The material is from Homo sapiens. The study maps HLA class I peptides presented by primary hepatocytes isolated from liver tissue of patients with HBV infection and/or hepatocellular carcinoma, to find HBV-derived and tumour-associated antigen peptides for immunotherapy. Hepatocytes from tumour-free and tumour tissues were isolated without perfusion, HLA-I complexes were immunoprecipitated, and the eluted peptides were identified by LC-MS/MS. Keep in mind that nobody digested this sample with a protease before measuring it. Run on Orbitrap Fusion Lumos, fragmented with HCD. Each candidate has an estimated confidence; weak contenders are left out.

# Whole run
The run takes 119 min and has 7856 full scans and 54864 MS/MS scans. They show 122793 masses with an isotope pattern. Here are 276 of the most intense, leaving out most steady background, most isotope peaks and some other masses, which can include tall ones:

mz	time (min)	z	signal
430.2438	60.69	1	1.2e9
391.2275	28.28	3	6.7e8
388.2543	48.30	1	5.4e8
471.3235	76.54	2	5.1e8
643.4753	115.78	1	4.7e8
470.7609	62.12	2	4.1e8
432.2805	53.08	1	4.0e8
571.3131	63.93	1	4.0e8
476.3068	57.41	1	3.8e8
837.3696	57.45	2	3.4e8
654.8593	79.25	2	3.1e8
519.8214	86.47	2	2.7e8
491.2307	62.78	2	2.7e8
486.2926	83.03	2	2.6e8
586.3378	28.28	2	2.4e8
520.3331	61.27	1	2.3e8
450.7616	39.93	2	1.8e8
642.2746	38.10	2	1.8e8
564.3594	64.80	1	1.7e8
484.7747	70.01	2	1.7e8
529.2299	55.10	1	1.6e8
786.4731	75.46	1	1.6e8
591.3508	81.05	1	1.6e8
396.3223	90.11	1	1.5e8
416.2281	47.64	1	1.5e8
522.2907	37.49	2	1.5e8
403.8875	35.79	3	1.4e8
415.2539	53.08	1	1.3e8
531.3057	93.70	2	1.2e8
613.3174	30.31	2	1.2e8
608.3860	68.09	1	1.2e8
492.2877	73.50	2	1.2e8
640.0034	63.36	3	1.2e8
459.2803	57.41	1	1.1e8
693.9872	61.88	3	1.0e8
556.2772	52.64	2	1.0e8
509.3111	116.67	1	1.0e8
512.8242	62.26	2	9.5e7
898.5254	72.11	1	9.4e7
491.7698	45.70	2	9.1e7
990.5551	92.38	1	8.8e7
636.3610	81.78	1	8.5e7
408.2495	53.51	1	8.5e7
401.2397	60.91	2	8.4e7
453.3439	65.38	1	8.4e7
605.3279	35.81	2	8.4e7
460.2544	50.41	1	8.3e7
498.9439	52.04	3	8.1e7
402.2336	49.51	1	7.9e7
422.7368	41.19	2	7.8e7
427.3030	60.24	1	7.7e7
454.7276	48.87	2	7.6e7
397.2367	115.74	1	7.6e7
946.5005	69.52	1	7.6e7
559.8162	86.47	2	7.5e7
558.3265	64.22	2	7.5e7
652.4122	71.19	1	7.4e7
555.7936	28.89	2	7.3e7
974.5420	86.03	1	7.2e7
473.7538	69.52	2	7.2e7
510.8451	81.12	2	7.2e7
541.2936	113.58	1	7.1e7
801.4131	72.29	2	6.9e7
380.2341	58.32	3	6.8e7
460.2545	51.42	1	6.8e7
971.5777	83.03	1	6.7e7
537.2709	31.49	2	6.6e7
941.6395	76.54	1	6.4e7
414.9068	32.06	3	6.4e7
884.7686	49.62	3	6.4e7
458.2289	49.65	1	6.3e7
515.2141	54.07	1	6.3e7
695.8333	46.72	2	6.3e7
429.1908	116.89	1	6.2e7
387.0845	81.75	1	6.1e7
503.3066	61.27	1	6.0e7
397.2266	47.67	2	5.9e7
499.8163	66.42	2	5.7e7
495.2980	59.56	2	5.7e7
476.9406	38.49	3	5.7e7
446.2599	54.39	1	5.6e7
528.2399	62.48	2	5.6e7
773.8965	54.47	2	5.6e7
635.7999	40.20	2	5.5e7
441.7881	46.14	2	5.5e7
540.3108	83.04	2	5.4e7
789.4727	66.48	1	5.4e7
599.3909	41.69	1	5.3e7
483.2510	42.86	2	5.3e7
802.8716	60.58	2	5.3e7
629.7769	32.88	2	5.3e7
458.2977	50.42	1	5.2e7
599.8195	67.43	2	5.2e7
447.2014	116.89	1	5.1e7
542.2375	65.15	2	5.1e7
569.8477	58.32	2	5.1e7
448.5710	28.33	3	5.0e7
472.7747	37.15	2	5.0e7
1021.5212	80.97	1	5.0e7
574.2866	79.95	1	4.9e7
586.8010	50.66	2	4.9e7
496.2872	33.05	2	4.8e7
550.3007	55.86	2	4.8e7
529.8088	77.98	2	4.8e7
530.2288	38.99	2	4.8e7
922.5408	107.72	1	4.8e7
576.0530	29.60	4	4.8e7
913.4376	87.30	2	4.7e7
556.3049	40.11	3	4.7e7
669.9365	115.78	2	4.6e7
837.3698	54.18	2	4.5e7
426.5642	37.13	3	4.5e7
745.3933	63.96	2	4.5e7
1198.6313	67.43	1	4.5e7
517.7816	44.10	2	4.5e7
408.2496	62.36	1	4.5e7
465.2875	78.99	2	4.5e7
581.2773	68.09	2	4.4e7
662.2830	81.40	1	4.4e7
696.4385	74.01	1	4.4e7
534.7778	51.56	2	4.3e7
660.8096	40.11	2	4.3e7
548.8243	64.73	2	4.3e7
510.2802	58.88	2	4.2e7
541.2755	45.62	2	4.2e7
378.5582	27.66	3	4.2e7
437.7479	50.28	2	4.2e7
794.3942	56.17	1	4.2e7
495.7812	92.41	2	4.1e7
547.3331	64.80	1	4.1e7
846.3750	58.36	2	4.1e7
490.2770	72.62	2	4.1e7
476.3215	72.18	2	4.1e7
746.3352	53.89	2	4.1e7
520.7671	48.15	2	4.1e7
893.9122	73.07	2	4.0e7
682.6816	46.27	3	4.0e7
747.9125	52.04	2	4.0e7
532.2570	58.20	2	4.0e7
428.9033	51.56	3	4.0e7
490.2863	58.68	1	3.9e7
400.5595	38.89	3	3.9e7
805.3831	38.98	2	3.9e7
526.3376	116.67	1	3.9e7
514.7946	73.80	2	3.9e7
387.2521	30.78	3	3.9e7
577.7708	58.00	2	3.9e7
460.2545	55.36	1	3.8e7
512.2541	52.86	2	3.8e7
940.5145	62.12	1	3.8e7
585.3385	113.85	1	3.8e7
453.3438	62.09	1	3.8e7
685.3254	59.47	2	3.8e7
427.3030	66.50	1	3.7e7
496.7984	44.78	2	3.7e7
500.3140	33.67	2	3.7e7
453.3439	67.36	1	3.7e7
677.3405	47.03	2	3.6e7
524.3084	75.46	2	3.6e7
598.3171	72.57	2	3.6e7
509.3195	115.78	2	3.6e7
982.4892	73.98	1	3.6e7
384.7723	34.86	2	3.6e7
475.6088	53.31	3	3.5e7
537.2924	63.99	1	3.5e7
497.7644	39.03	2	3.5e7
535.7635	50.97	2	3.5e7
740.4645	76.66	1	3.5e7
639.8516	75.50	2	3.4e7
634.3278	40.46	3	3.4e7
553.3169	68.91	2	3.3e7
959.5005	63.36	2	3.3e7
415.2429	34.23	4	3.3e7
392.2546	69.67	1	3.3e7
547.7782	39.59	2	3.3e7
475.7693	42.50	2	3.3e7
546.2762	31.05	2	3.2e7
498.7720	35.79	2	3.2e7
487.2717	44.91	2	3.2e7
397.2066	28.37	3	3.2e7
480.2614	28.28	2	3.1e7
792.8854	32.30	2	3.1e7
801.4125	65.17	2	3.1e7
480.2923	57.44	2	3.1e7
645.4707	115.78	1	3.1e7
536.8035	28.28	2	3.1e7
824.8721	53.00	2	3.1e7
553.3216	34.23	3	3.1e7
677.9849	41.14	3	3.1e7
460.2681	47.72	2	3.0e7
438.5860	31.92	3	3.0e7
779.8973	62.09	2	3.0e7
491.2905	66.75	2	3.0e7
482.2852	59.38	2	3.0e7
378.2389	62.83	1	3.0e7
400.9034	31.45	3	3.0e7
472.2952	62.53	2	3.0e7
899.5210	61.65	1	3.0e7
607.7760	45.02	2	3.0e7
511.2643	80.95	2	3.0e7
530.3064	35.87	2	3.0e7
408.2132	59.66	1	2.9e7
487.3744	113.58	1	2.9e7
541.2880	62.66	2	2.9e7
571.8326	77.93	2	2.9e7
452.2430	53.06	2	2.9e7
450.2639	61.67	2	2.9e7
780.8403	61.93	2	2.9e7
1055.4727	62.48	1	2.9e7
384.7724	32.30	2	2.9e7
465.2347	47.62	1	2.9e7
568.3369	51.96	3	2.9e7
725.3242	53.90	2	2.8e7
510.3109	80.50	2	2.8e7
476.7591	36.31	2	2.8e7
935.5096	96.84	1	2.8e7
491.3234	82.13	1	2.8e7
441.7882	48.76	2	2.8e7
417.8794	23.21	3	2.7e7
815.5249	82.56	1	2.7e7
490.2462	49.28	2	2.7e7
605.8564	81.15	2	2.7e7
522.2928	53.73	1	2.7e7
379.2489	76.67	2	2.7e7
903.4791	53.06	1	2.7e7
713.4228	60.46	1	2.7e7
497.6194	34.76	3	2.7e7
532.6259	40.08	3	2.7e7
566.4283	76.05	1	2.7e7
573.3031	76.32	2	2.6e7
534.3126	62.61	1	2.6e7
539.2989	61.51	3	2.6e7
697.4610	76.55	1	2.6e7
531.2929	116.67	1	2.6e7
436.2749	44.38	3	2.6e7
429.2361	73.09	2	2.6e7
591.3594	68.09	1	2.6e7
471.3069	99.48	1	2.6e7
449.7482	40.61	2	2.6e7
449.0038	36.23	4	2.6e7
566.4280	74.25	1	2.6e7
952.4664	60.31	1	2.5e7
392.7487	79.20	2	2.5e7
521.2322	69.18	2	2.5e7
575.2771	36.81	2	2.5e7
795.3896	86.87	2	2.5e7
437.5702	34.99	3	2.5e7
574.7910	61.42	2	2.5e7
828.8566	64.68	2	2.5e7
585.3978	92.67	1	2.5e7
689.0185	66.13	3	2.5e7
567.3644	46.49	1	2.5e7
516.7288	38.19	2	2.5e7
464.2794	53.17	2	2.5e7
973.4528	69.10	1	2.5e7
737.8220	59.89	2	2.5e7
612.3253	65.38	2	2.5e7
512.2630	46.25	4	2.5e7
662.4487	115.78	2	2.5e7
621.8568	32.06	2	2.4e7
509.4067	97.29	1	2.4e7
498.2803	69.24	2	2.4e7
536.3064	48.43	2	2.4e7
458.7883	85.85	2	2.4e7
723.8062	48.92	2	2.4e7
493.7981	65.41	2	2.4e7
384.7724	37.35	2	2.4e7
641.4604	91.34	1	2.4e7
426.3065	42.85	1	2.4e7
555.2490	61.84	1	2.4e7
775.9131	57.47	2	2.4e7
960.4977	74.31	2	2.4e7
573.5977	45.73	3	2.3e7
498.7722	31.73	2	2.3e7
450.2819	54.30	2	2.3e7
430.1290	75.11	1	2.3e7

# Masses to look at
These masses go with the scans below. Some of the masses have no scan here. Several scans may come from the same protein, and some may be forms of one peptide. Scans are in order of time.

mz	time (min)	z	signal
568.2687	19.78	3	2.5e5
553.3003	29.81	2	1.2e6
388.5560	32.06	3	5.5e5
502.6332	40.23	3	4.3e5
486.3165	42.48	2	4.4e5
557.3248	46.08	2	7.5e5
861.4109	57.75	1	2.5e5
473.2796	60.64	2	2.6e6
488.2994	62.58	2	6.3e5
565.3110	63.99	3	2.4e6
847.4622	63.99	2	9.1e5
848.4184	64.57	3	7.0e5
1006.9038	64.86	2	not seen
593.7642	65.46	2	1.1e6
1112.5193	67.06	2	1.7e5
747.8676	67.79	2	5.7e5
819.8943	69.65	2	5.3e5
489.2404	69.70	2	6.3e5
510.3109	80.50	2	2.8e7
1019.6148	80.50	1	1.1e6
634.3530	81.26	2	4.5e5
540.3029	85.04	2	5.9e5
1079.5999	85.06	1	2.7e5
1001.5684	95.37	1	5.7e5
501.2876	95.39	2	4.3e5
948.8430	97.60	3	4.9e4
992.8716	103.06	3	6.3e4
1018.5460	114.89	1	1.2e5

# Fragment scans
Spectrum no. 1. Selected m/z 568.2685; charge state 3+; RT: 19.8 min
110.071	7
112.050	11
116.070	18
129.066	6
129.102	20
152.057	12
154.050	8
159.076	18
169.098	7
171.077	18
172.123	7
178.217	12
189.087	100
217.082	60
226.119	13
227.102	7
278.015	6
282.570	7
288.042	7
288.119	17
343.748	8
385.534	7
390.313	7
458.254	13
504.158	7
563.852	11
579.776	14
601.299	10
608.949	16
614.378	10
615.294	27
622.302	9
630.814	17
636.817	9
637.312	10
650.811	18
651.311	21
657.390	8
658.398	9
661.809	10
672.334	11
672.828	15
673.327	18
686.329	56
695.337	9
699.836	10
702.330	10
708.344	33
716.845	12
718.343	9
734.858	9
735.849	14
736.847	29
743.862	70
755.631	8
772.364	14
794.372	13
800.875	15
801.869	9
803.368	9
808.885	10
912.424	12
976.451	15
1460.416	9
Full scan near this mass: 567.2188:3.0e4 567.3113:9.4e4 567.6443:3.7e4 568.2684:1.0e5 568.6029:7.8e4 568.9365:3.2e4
Assigned peaks: 110.071 (immonium H) | 116.070 (y1) | 189.087 (a2) | 217.082 (b2) | 226.119 (y2-H2O) | 227.102 (y2-NH3) | 288.119 (b3) | 637.312 (y11²⁺) | 661.809 (b13²⁺) | 672.828 (y12²⁺) | 673.327 (y12²⁺+i) | 699.836 (y13-NH3²⁺) | 702.330 (y6) | 708.344 (y13²⁺) | 734.858 (y14-H2O²⁺) | 743.862 (y14²⁺) | 794.372 (b15²⁺) | 803.368 (y7)
Proposed sequence: SEAAAQGRETPHSHQP
Certainty: 0.99
From: Glutaminase liver isoform, mitochondrial (GLS2, Q9UI32)

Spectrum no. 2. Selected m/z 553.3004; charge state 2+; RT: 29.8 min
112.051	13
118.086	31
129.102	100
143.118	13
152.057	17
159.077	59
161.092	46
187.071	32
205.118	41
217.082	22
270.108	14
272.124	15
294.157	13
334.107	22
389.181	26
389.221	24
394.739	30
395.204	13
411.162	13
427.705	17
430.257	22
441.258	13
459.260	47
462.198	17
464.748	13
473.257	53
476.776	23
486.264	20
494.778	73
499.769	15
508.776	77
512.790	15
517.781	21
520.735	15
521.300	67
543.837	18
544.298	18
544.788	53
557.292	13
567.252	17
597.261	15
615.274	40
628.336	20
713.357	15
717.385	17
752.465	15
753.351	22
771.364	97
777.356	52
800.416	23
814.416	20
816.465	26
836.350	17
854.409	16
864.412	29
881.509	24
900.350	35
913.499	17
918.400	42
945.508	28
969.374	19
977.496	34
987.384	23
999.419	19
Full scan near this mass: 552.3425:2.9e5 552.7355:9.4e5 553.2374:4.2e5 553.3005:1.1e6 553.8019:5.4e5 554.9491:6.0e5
Assigned peaks: 161.092 (y2) | 272.124 (y3-H2O) | 389.221 (b3) | 464.748 (b8-NH3²⁺) | 473.257 (b8²⁺) | 499.769 (b9-H2O²⁺) | 508.776 (b9²⁺) | 521.300 (precursor-CH4SO²⁺) | 544.298 (precursor-H2O²⁺) | 544.788 (precursor-NH3²⁺) | 752.465 (b7-CH4SO) | 800.416 (y8-CH4SO) | 816.465 (b7) | 864.412 (y8) | 881.509 (b8-CH4SO) | 913.499 (y9-CH4SO) | 945.508 (b8) | 977.496 (y9)
Proposed sequence: KLM(ox)KEGLEAA
Certainty: 0.99
From: Betaine--homocysteine S-methyltransferase 1 (BHMT, Q93088)
Probably mixed in: DAM(ox)GVHTGDSV/2 at m/z 552.74, with 118.086 (y1) | 187.071 (b2) | 205.118 (y2) | 334.107 (b3) | 615.274 (y6) | 771.364 (y8) | 900.350 (b9) | 918.400 (y9) | 987.384 (b10)

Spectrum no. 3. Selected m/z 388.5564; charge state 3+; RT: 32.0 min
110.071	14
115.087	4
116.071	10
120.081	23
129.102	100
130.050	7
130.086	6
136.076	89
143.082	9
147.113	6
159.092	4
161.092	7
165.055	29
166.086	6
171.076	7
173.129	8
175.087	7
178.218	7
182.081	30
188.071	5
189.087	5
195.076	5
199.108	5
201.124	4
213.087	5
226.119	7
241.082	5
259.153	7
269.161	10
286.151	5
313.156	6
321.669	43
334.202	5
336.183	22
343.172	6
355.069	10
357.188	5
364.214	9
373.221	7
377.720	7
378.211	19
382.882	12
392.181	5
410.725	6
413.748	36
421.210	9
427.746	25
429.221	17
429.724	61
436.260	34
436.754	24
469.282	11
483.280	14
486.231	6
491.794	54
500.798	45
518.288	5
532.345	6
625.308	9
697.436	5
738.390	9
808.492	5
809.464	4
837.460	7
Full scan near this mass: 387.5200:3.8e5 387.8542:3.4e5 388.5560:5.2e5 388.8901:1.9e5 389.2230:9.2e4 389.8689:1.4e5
Assigned peaks: 136.076 (immonium Y) | 182.081 (y1) | 286.151 (b2) | 313.156 (b5-NH3²⁺) | 321.669 (b5²⁺) | 357.188 (b3) | 378.211 (b6²⁺) | 382.882 (precursor-NH3³⁺) | 427.746 (b7²⁺) | 483.280 (b8-NH3²⁺) | 486.231 (b4) | 491.794 (b8²⁺) | 625.308 (b5-NH3) | 738.390 (b6-NH3) | 837.460 (b7-NH3)
Proposed sequence: REAERLVKY
Certainty: 0.99
From: NADH dehydrogenase [ubiquinone] 1 beta subcomplex subunit 11, mitochondrial (NDUFB11, Q9NX14)

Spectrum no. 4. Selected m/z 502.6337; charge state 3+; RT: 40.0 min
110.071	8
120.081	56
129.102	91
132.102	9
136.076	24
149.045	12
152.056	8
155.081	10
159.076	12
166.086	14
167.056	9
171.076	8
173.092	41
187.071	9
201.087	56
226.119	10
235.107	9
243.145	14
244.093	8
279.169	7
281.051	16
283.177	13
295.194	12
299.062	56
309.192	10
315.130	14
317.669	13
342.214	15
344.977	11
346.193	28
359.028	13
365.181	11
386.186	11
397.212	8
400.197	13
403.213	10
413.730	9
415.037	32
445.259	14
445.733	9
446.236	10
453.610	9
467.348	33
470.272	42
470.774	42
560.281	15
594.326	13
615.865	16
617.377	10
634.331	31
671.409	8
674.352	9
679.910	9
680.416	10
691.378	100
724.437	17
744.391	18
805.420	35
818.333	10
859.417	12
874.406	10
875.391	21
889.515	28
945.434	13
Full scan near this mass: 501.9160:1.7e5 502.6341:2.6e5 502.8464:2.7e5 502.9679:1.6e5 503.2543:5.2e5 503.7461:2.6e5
Assigned peaks: 120.081 (immonium F) | 166.086 (y1) | 279.169 (y2) | 309.192 (b5²⁺) | 413.730 (b7-NH3²⁺) | 445.259 (y7²⁺) | 453.610 (y11³⁺) | 615.865 (y10²⁺) | 617.377 (b5) | 679.910 (y11²⁺) | 680.416 (y11²⁺+i) | 889.515 (y7)
Proposed sequence: FKNKVPEKQKLF
Certainty: 0.90
From: Cytochrome c oxidase subunit 7A2, mitochondrial (COX7A2, P14406) (or a close relative)
Probably mixed in: AENPGKYNI/2 at m/z 503.25, with 132.102 (y1) | 201.087 (b2) | 315.130 (b3) | 594.326 (y5) | 691.378 (y6) | 805.420 (y7) | 874.406 (b8)

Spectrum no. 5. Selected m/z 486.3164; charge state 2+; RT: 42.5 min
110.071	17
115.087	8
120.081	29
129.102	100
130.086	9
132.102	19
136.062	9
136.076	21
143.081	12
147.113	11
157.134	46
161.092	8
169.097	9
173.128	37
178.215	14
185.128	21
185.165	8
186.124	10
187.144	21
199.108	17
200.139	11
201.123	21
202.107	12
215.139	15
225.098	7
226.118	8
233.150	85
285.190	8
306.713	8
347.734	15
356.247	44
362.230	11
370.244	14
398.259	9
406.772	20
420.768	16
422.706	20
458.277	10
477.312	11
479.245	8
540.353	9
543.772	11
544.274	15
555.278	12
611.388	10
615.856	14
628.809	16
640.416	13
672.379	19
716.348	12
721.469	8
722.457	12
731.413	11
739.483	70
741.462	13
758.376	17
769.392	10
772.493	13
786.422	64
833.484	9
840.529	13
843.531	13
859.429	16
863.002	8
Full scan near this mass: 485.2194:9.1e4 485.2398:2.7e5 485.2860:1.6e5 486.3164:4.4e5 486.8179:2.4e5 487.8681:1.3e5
Assigned peaks: 132.102 (y1) | 200.139 (b2) | 215.139 (y2-H2O) | 233.150 (y2) | 370.244 (b7²⁺) | 420.768 (b8²⁺) | 477.312 (precursor-H2O²⁺) | 640.416 (b6) | 721.469 (b7-H2O) | 722.457 (b7-NH3) | 739.483 (b7) | 772.493 (y7) | 840.529 (b8) | 843.531 (y8)
Proposed sequence: KAAKQLVTI
Certainty: 0.95
From: ARF GTPase-activating protein GIT2 (GIT2, Q14161) (or a close relative)

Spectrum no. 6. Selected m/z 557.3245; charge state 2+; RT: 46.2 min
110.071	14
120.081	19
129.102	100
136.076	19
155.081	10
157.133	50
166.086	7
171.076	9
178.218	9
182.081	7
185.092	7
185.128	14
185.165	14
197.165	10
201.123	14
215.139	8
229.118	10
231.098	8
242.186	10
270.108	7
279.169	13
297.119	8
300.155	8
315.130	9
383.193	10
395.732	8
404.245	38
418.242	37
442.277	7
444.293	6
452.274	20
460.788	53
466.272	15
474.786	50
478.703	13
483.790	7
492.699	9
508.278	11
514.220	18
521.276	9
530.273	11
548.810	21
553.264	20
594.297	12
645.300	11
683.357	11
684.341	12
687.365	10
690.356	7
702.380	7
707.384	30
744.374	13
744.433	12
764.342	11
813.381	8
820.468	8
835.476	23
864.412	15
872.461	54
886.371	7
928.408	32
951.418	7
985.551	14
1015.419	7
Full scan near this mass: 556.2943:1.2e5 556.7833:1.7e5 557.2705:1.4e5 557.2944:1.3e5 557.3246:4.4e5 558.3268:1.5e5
Assigned peaks: 110.071 (immonium H) | 120.081 (immonium F) | 166.086 (y1) | 242.186 (b2) | 279.169 (y2) | 418.242 (b7²⁺) | 466.272 (b8-NH3²⁺) | 474.786 (b8²⁺) | 530.273 (y4) | 548.810 (precursor-NH3²⁺) | 645.300 (y5) | 744.374 (y6) | 835.476 (b7) | 872.461 (y7) | 985.551 (y8)
Proposed sequence: KIKVDNHLF
Certainty: 0.99
From: Phosphatidylinositol 5-phosphate 4-kinase type-2 alpha (PIP4K2A, P48426) (or a close relative)
Probably mixed in: ALDEYNM(ox)KI/2 at m/z 556.77, with 185.128 (b2) | 300.155 (b3) | 521.276 (y4) | 684.341 (y5) | 813.381 (y6) | 928.408 (y7)

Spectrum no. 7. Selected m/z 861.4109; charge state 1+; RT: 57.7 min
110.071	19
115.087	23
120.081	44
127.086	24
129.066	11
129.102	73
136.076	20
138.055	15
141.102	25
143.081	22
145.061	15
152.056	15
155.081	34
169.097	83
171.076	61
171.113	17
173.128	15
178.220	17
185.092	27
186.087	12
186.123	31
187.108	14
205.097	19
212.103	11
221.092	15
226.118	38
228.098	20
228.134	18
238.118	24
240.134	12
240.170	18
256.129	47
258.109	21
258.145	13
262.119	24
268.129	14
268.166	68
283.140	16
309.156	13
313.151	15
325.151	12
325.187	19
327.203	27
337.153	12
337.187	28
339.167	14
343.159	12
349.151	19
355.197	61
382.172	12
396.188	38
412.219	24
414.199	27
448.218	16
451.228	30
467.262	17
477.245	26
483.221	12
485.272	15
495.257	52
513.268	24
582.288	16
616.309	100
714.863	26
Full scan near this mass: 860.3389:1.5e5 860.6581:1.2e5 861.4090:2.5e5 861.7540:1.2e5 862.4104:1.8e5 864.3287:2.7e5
Assigned peaks: 205.097 (y1) | 238.118 (int. SPA-H2O) | 240.134 (int. AVS-H2O) | 256.129 (int. SPA) | 258.145 (int. AVS) | 262.119 (y2) | 268.166 (int. PAV) | 325.151 (b4-H2O) | 343.159 (b4) | 349.151 (y3) | 355.197 (int. SPAV) | 396.188 (b5-H2O) | 412.219 (int. PAVSG) | 414.199 (b5) | 448.218 (y4) | 485.272 (a6) | 495.257 (b6-H2O) | 513.268 (b6) | 582.288 (b7-H2O) | 616.309 (y6)
Proposed sequence: GTSPAVSGW
Certainty: 0.99
From: Disabled homolog 2 (DAB2, P98082)

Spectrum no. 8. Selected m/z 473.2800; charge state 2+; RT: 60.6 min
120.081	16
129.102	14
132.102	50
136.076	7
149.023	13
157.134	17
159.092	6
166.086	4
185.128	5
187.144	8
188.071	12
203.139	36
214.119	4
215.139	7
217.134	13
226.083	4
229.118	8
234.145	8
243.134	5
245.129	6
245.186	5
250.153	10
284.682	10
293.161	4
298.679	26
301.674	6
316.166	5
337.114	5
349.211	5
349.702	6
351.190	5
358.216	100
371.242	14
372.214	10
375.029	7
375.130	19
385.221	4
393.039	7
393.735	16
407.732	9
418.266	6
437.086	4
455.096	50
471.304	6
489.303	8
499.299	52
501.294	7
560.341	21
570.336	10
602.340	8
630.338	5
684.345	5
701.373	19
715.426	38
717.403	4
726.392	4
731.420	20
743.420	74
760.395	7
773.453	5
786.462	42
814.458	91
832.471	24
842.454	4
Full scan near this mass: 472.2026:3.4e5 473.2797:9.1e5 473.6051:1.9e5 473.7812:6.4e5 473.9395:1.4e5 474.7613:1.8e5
Assigned peaks: 120.081 (immonium F) | 132.102 (y1) | 185.128 (y2-H2O) | 187.144 (a2) | 203.139 (y2) | 215.139 (b2) | 217.134 (int. PF-CO) | 245.129 (int. PF) | 250.153 (b4²⁺) | 298.679 (b5²⁺) | 316.166 (int. PFA) | 371.242 (b3) | 372.214 (b6²⁺) | 407.732 (b7²⁺) | 471.304 (a4) | 499.299 (b4) | 715.426 (a6) | 726.392 (b6-NH3) | 731.420 (y6) | 743.420 (b6) | 786.462 (a7) | 814.458 (b7) | 832.471 (y7)
Proposed sequence: LTRQPFAI
Certainty: 0.99
From: Proteasome subunit beta type-9 (PSMB9, P28065)

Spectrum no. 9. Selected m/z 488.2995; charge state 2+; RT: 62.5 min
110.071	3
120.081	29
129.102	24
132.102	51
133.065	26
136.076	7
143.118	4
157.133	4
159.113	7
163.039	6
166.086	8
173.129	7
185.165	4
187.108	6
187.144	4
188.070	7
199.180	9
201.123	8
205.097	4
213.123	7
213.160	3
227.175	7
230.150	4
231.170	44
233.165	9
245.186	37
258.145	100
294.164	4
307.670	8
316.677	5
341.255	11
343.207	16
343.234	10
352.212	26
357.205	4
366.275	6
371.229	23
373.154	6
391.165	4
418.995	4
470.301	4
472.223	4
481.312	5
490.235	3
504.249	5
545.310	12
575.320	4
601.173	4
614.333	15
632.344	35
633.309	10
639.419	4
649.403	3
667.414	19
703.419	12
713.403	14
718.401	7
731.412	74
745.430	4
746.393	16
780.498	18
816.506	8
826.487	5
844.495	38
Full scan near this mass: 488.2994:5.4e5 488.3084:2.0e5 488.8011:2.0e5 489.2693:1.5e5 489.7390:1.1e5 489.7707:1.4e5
Assigned peaks: 132.102 (y1) | 227.175 (y2-H2O) | 245.186 (y2) | 307.670 (b6-H2O²⁺) | 316.677 (b6²⁺) | 341.255 (b3) | 357.205 (b7-H2O²⁺) | 391.165 (int. VGM(ox)S) | 481.312 (b5-CH4SO) | 545.310 (b5) | 614.333 (b6-H2O) | 632.344 (b6) | 667.414 (b7-CH4SO) | 703.419 (a7) | 713.403 (b7-H2O) | 731.412 (b7) | 780.498 (b8-CH4SO) | 816.506 (a8) | 826.487 (b8-H2O) | 844.495 (b8)
Proposed sequence: KLVGM(ox)SVLL
Certainty: 0.99
From: Vacuolar protein-sorting-associated protein 36 (VPS36, Q86VN1)

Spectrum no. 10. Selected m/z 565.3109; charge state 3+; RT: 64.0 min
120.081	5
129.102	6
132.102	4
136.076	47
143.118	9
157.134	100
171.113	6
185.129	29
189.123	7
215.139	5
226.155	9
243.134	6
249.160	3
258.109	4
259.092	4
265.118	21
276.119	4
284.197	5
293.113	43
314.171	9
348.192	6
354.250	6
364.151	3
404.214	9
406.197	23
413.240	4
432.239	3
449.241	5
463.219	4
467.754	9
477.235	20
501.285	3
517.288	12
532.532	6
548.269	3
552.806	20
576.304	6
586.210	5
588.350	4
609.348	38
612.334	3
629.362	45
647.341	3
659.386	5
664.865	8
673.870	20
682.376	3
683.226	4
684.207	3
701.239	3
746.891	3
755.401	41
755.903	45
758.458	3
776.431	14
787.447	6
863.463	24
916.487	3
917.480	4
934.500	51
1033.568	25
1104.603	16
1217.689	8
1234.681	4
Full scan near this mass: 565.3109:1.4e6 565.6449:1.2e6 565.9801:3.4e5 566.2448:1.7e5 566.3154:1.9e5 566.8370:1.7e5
Assigned peaks: 120.081 (immonium F) | 136.076 (immonium Y) | 143.118 (int. AV-CO) | 157.134 (a2) | 171.113 (int. AV) | 185.129 (b2) | 215.139 (int. EL-CO) | 226.155 (int. PK) | 243.134 (int. EL) | 258.109 (y2-H2O) | 259.092 (y2-NH3) | 265.118 (int. YE-CO) | 276.119 (y2) | 284.197 (int. LAV) | 293.113 (int. YE) | 314.171 (int. ELA) | 348.192 (b3) | 354.250 (int. PKK) | 404.214 (y3) | 406.197 (int. IYE) | 413.240 (int. ELAV) | 432.239 (y7²⁺) | 449.241 (a4) | 467.754 (y8²⁺) | 477.235 (b4) | 517.288 (y9²⁺) | 552.806 (y10²⁺) | 609.348 (y11²⁺) | 612.334 (y5-NH3) | 629.362 (y5) | 664.865 (y12-H2O²⁺) | 673.870 (y12²⁺) | 746.891 (y13-NH3²⁺) | 755.401 (y13²⁺) | 755.903 (y13²⁺+i) | 776.431 (y6) | 863.463 (y7) | 916.487 (y8-H2O) | 917.480 (y8-NH3) | 934.500 (y8) | 1033.568 (y9) | 1104.603 (y10) | 1217.689 (y11)
Proposed sequence: AIYELAVASFPKKQE
Certainty: 0.99
From: Cytochrome c oxidase subunit 7A2, mitochondrial (COX7A2, P14406)

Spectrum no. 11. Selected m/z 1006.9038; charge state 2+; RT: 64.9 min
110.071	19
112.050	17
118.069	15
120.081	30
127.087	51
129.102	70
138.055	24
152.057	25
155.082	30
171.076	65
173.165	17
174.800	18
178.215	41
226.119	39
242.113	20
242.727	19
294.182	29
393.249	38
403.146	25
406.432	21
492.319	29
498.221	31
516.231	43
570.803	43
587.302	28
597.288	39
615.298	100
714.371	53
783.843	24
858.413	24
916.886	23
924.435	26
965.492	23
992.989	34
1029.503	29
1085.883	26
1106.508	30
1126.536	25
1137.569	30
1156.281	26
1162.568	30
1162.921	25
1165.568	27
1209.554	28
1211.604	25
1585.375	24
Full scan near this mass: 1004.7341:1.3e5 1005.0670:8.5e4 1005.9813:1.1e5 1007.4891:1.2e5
Assigned peaks: no ion series assigned
Proposed sequence: not identified

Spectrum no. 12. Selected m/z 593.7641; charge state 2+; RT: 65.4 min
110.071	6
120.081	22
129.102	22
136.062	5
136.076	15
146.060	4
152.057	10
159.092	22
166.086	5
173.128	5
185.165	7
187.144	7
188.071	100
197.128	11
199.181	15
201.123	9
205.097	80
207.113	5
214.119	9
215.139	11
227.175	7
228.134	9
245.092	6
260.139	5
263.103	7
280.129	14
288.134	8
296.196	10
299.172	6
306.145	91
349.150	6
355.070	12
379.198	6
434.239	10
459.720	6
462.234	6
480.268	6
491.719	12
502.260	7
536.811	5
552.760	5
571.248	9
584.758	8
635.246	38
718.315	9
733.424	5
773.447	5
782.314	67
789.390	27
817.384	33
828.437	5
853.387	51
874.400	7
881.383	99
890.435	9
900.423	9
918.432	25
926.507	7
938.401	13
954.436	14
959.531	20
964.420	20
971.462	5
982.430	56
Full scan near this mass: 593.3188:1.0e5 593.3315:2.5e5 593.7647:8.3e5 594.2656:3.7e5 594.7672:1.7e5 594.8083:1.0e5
Assigned peaks: 120.081 (immonium F) | 159.092 (immonium W) | 173.128 (int. VT-CO) | 201.123 (int. VT) | 205.097 (y1) | 263.103 (int. DF) | 288.134 (y2-H2O) | 306.145 (y2) | 491.719 (b8²⁺) | 571.248 (b5-CH4SO) | 584.758 (precursor-H2O²⁺) | 635.246 (b5) | 718.315 (b6-CH4SO) | 782.314 (b6) | 817.384 (b7-CH4SO) | 853.387 (a7) | 881.383 (b7) | 918.432 (b8-CH4SO) | 954.436 (a8) | 964.420 (b8-H2O) | 982.430 (b8)
Proposed sequence: RSM(ox)EDFVTW
Certainty: 0.99
From: U3 small nucleolar ribonucleoprotein protein IMP3 (IMP3, Q9NV31)

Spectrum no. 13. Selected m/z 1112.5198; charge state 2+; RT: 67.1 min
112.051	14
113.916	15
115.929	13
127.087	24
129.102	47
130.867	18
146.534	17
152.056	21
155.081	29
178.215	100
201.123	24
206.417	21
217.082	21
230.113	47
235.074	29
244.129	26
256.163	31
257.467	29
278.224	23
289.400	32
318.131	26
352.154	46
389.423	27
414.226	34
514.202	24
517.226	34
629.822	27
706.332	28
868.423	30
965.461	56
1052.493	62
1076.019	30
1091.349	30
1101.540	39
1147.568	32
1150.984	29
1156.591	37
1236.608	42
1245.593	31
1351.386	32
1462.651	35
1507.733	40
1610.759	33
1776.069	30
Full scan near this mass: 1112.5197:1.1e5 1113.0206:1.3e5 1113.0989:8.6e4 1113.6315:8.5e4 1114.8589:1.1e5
Assigned peaks: 201.123 (y2-CH4SO) | 217.082 (b2) | 318.131 (b3) | 352.154 (y3) | 517.226 (b5) | 965.461 (y8) | 1052.493 (y9) | 1147.568 (y10-H2O) | 1236.608 (y11) | 1507.733 (y14)
Proposed sequence: SETQAEAAAEALSKENLESM(ox)V
Certainty: 0.90
From: Glutaminase liver isoform, mitochondrial (GLS2, Q9UI32)

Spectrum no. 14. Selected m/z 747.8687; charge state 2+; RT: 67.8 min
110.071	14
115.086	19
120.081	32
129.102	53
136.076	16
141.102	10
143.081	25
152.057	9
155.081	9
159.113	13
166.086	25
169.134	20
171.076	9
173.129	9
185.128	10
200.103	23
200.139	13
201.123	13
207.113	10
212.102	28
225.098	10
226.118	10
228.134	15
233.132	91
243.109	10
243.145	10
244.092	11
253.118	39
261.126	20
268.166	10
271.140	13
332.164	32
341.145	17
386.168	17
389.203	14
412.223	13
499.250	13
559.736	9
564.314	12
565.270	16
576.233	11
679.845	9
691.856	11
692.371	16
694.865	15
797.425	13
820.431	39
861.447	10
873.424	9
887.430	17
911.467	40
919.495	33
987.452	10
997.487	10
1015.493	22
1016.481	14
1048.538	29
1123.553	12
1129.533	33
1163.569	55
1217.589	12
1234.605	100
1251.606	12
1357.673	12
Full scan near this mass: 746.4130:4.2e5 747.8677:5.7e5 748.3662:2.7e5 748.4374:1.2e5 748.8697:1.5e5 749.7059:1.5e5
Assigned peaks: 120.081 (immonium F) | 233.132 (a2) | 261.126 (b2) | 268.166 (b3-CH4SO) | 332.164 (b3) | 564.314 (y4) | 576.233 (b5) | 692.371 (y5) | 820.431 (y6) | 919.495 (y7) | 1048.538 (y8) | 1163.569 (y9) | 1217.589 (y10-NH3)
Proposed sequence: M(ox)IADEVQQRFEL
Certainty: 0.99
From: L-2-hydroxyglutarate dehydrogenase, mitochondrial (L2HGDH, Q9H9P8)

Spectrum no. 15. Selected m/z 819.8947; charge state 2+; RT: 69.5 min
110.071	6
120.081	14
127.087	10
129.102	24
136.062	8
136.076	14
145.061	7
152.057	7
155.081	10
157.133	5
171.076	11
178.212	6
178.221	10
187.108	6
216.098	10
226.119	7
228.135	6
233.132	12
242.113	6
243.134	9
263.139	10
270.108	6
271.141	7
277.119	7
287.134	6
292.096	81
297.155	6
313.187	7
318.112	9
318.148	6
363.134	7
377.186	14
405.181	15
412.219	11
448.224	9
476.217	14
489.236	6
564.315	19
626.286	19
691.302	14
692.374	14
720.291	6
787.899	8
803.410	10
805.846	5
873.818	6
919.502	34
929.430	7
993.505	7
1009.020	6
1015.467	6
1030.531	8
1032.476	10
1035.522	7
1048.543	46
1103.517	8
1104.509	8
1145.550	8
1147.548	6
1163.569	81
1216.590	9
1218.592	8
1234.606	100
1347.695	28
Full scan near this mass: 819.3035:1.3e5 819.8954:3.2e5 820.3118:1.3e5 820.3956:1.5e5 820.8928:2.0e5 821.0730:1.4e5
Relative to scan 14, this peptide measures about 144.05 Da heavier. Recurring here: scan 14's y4, y5, y7, y8 and y9. Moved by the same mass: that scan's b2 to 405.181 (b4 here), b3 to 476.217 (b5 here), b5 to 720.291 (b7 here).
Assigned peaks: 120.081 (immonium F) | 145.061 (b2) | 228.135 (int. VQ) | 243.134 (y2-H2O) | 277.119 (int. FE) | 292.096 (b3) | 318.148 (int. GM(ox)I) | 377.186 (a4) | 405.181 (b4) | 412.219 (b5-CH4SO) | 448.224 (a5) | 476.217 (b5) | 564.315 (y4) | 692.374 (y5) | 720.291 (b7) | 787.899 (precursor-CH4SO²⁺) | 803.410 (y6-NH3) | 919.502 (y7) | 1030.531 (y8-H2O) | 1048.543 (y8) | 1145.550 (y9-H2O) | 1163.569 (y9) | 1216.590 (y10-H2O) | 1234.606 (y10) | 1347.695 (y11)
Proposed sequence: SGM(ox)IADEVQQRFEL
Certainty: 0.99
From: L-2-hydroxyglutarate dehydrogenase, mitochondrial (L2HGDH, Q9H9P8)

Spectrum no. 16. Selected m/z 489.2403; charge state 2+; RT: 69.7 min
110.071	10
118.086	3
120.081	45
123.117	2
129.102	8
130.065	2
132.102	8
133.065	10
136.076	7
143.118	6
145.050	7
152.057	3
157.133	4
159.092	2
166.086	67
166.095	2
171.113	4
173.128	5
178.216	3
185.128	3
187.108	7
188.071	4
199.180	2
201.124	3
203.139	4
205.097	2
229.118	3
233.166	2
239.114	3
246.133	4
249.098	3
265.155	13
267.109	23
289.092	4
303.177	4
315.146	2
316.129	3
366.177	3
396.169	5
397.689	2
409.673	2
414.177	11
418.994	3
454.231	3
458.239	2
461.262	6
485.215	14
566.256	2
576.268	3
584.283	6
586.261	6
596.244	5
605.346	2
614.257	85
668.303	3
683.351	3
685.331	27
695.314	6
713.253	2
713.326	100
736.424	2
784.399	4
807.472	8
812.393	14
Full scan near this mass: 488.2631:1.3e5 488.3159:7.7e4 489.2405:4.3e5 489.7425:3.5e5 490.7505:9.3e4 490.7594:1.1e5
Assigned peaks: 110.071 (immonium H) | 120.081 (immonium F) | 166.086 (y1) | 201.124 (int. EV-CO) | 229.118 (int. EV) | 239.114 (a2) | 249.098 (b2-H2O) | 265.155 (y2) | 267.109 (b2) | 396.169 (b3-H2O) | 414.177 (b3) | 485.215 (b4) | 586.261 (a5) | 596.244 (b5-H2O) | 614.257 (b5) | 685.331 (a6) | 695.314 (b6-H2O) | 713.326 (b6) | 784.399 (a7) | 812.393 (b7)
Proposed sequence: HEFAEVVF
Certainty: 0.99
From: Transthyretin (TTR, O46375, Bos taurus), a common contaminant

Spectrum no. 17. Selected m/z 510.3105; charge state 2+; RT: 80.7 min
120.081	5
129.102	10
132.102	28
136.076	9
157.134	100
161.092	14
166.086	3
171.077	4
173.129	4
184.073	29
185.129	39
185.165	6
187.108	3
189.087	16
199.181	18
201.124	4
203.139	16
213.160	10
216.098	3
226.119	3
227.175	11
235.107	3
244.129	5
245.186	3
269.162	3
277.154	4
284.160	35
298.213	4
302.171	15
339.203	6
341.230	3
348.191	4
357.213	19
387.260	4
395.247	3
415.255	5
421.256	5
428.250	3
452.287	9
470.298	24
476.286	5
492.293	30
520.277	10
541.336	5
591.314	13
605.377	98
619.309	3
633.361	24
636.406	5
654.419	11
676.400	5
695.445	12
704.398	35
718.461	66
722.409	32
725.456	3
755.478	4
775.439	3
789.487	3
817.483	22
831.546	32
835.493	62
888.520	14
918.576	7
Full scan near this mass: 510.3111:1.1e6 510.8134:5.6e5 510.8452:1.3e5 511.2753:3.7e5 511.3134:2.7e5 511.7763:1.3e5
Assigned peaks: 132.102 (y1) | 136.076 (immonium Y) | 157.134 (a2) | 185.129 (b2) | 203.139 (y2) | 298.213 (b3) | 348.191 (y3-H2O) | 357.213 (int. LDK) | 470.298 (int. LLDK) | 476.286 (int. KLYA) | 520.277 (int. DKLY) | 541.336 (b5) | 636.406 (b6-H2O) | 654.419 (b6) | 704.398 (y6-H2O) | 722.409 (y6) | 789.487 (a7) | 817.483 (b7) | 835.493 (y7) | 888.520 (b8)
Proposed sequence: ALLDKLYAL
Certainty: 0.99
From: U3 small nucleolar ribonucleoprotein protein IMP3 (IMP3, Q9NV31)
Probably mixed in: TSLILARVF/2 at m/z 510.32, with 166.086 (y1) | 189.087 (b2) | 302.171 (b3) | 415.255 (b4) | 421.256 (y3) | 492.293 (y4) | 605.377 (y5) | 718.461 (y6) | 755.478 (b7) | 831.546 (y7) | 918.576 (y8)

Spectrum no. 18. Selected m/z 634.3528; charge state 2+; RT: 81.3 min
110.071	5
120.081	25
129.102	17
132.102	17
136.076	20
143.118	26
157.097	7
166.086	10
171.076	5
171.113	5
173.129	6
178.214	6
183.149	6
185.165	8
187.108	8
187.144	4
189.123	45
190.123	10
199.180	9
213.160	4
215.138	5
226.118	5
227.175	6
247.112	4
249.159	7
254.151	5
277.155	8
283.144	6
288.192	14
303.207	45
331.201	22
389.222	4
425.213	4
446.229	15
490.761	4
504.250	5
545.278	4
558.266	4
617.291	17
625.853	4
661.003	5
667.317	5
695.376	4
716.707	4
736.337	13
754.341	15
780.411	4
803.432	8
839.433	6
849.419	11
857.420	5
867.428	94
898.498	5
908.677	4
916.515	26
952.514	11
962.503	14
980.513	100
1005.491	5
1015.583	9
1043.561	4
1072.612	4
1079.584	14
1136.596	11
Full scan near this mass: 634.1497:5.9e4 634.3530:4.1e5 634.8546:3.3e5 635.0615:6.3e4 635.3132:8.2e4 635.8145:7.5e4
Assigned peaks: 129.102 (int. VG-CO) | 132.102 (y1) | 136.076 (immonium Y) | 157.097 (int. VG) | 171.113 (y2-H2O) | 185.165 (int. LV-CO) | 189.123 (y2) | 199.180 (int. LL-CO) | 213.160 (int. LV) | 227.175 (int. LL) | 288.192 (y3) | 389.222 (b3) | 425.213 (b7-H2O²⁺) | 490.761 (b8²⁺) | 504.250 (b4) | 667.317 (b5) | 736.337 (b6-H2O) | 754.341 (b6) | 803.432 (b7-CH4SO) | 839.433 (a7) | 849.419 (b7-H2O) | 867.428 (b7) | 916.515 (b8-CH4SO) | 952.514 (a8) | 962.503 (b8-H2O) | 980.513 (b8) | 1015.583 (b9-CH4SO) | 1079.584 (b9) | 1136.596 (b10)
Proposed sequence: KLM(ox)DYSLLVGI
Certainty: 0.50
Also possible: KIM(ox)DYSLLVGI (0.50)
I/L variants: identical fragment masses.
From: Phosphatidylinositol 5-phosphate 4-kinase type-2 alpha (PIP4K2A, P48426) (or a close relative)

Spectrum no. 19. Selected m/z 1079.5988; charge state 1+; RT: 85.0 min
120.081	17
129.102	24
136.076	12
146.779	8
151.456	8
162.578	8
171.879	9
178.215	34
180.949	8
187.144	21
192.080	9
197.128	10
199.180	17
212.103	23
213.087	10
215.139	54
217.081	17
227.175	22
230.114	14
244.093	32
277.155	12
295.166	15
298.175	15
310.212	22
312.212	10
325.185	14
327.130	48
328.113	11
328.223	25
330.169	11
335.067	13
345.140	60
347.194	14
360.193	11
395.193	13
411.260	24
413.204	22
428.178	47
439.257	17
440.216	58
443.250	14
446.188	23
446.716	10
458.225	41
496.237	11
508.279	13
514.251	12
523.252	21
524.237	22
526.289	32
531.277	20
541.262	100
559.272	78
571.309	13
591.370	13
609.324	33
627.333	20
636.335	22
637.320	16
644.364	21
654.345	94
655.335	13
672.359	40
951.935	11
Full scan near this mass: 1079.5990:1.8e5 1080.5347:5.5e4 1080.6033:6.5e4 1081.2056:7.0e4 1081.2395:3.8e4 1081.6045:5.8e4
Assigned peaks: 136.076 (immonium Y) | 187.144 (a2) | 215.139 (b2) | 277.155 (y2-H2O) | 295.166 (y2) | 310.212 (int. TLI-H2O) | 327.130 (int. TDQ-H2O) | 328.223 (int. TLI) | 330.169 (b3) | 345.140 (int. TDQ) | 440.216 (b4-H2O) | 446.188 (int. TDQT) | 458.225 (b4) | 531.277 (a5) | 541.262 (b5-H2O) | 559.272 (b5) | 644.364 (a6) | 654.345 (b6-H2O) | 655.335 (b6-NH3) | 672.359 (b6)
Proposed sequence: LTDQTLIYL
Certainty: 0.99
From: Lysine-specific demethylase 2A (KDM2A, Q9Y2K7)

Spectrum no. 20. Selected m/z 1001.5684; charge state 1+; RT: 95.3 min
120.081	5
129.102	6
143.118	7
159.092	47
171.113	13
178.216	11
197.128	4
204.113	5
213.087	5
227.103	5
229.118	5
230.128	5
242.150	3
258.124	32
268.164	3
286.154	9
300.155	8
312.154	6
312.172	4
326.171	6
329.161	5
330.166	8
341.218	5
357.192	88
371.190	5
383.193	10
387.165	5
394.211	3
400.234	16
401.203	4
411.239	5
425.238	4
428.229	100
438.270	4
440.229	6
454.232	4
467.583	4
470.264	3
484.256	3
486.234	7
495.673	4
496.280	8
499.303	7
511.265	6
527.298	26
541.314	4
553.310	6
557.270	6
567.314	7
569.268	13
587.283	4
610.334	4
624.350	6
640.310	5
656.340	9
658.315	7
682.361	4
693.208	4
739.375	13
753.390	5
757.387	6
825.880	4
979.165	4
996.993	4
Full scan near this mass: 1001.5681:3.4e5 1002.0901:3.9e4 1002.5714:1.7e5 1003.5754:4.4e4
Assigned peaks: 143.118 (a2) | 159.092 (immonium W) | 171.113 (b2) | 229.118 (int. VE) | 230.128 (int. WA-CO) | 258.124 (int. WA) | 286.154 (int. VW) | 300.155 (int. AVE) | 312.154 (int. VET-H2O) | 330.166 (int. VET) | 357.192 (b3) | 400.234 (a4) | 401.203 (int. AVET) | 428.229 (b4) | 486.234 (int. WAVE) | 499.303 (a5) | 527.298 (b5) | 656.340 (b6) | 739.375 (b7-H2O) | 757.387 (b7)
Proposed sequence: AVWAVETLI
Certainty: 0.90
From: Betaine--homocysteine S-methyltransferase 1 (BHMT, Q93088)

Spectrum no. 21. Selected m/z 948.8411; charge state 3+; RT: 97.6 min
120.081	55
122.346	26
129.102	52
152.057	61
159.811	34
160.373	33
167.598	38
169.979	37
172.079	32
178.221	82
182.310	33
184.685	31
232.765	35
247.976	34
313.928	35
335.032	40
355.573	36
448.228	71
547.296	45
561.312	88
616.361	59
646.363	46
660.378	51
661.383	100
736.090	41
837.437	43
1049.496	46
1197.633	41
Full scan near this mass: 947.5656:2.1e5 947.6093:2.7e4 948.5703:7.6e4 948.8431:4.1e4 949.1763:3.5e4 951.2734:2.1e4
Assigned peaks: no ion series assigned
Proposed sequence: unknown

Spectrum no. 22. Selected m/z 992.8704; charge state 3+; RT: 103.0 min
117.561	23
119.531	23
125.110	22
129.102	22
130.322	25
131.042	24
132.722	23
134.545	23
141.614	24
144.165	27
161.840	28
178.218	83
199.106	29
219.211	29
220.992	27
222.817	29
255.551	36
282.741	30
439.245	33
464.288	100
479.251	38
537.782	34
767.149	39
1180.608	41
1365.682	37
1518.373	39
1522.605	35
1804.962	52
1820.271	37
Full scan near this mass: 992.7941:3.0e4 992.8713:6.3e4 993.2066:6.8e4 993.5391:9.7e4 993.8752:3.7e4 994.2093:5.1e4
Assigned peaks: no ion series assigned
Proposed sequence: unidentified

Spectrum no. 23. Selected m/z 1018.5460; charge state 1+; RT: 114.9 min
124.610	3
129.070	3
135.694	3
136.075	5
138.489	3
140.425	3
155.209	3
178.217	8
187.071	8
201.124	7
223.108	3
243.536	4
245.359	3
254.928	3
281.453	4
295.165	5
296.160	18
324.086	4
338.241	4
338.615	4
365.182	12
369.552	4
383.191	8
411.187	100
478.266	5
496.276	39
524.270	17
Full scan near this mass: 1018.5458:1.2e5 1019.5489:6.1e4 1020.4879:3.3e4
Assigned peaks: 136.075 (immonium Y) | 187.071 (int. AD) | 201.124 (int. IS) | 295.165 (y2) | 296.160 (b3) | 383.191 (a4) | 411.187 (b4) | 496.276 (a5) | 524.270 (b5)
Proposed sequence: (pyro)-QLADIISYL
Certainty: 0.95
From: Zinc finger and BTB domain-containing protein 37 (ZBTB37, Q5TC79)

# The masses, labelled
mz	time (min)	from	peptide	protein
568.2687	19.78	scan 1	SEAAAQGRETPHSHQP	GLS2
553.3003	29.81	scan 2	KLM(ox)KEGLEAA	BHMT
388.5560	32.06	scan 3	REAERLVKY	NDUFB11
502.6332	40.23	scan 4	FKNKVPEKQKLF	COX7A2 (or a close relative)
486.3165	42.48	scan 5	KAAKQLVTI	GIT2 (or a close relative)
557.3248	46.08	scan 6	KIKVDNHLF	PIP4K2A (or a close relative)
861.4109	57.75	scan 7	GTSPAVSGW	DAB2
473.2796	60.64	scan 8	LTRQPFAI	PSMB9
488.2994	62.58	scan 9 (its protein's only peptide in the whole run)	KLVGM(ox)SVLL	VPS36 (rests on one peptide)
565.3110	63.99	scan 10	AIYELAVASFPKKQE	COX7A2
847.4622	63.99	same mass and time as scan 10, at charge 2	AIYELAVASFPKKQE	COX7A2
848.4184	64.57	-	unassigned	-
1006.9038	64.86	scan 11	unassigned	-
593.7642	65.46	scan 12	RSM(ox)EDFVTW	IMP3
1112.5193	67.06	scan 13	SETQAEAAAEALSKENLESM(ox)V	GLS2
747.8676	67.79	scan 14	M(ox)IADEVQQRFEL	L2HGDH
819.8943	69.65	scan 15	SGM(ox)IADEVQQRFEL	L2HGDH
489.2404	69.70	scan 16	HEFAEVVF	TTR of Bos taurus, a contaminant
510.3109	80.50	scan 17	ALLDKLYAL	IMP3
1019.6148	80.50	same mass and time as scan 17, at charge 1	ALLDKLYAL	IMP3
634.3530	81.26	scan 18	KLM(ox)DYSLLVGI (I or L uncertain)	PIP4K2A (or a close relative)
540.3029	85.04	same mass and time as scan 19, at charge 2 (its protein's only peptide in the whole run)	LTDQTLIYL	KDM2A (rests on one peptide)
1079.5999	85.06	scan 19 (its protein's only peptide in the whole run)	LTDQTLIYL	KDM2A (rests on one peptide)
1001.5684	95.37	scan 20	AVWAVETLI	BHMT
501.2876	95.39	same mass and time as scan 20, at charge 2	AVWAVETLI	BHMT
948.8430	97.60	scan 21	unassigned	-
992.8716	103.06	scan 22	unassigned	-
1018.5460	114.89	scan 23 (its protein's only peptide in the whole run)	(pyro)-QLADIISYL	ZBTB37 (rests on one peptide)

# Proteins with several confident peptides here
- Scans 1 and 13: 2 peptides of Glutaminase liver isoform, mitochondrial (GLS2, Q9UI32). These scans cover residues 41-56 and 582-602 of its 602 residues.
- Scans 2 and 20: 2 peptides of Betaine--homocysteine S-methyltransferase 1 (BHMT, Q93088). These scans cover residues 167-175 and 229-238 of its 406 residues.
- Scans 4 and 10: 2 peptides of Cytochrome c oxidase subunit 7A2, mitochondrial (COX7A2, P14406). These scans cover residues 24-35 and 69-83 of its 83 residues. 1 of the peptides could also come from a close relative.
- Scans 6 and 18: 2 peptides of Phosphatidylinositol 5-phosphate 4-kinase type-2 alpha (PIP4K2A, P48426). These scans cover residues 71-79 and 270-280 of its 406 residues. Each could also come from a close relative.
- Scans 12 and 17: 2 peptides of U3 small nucleolar ribonucleoprotein protein IMP3 (IMP3, Q9NV31). These scans cover residues 78-86 and 152-160 of its 184 residues.
- Scans 14 and 15: 2 peptides of L-2-hydroxyglutarate dehydrogenase, mitochondrial (L2HGDH, Q9H9P8). These scans cover residues 450-463 of its 463 residues.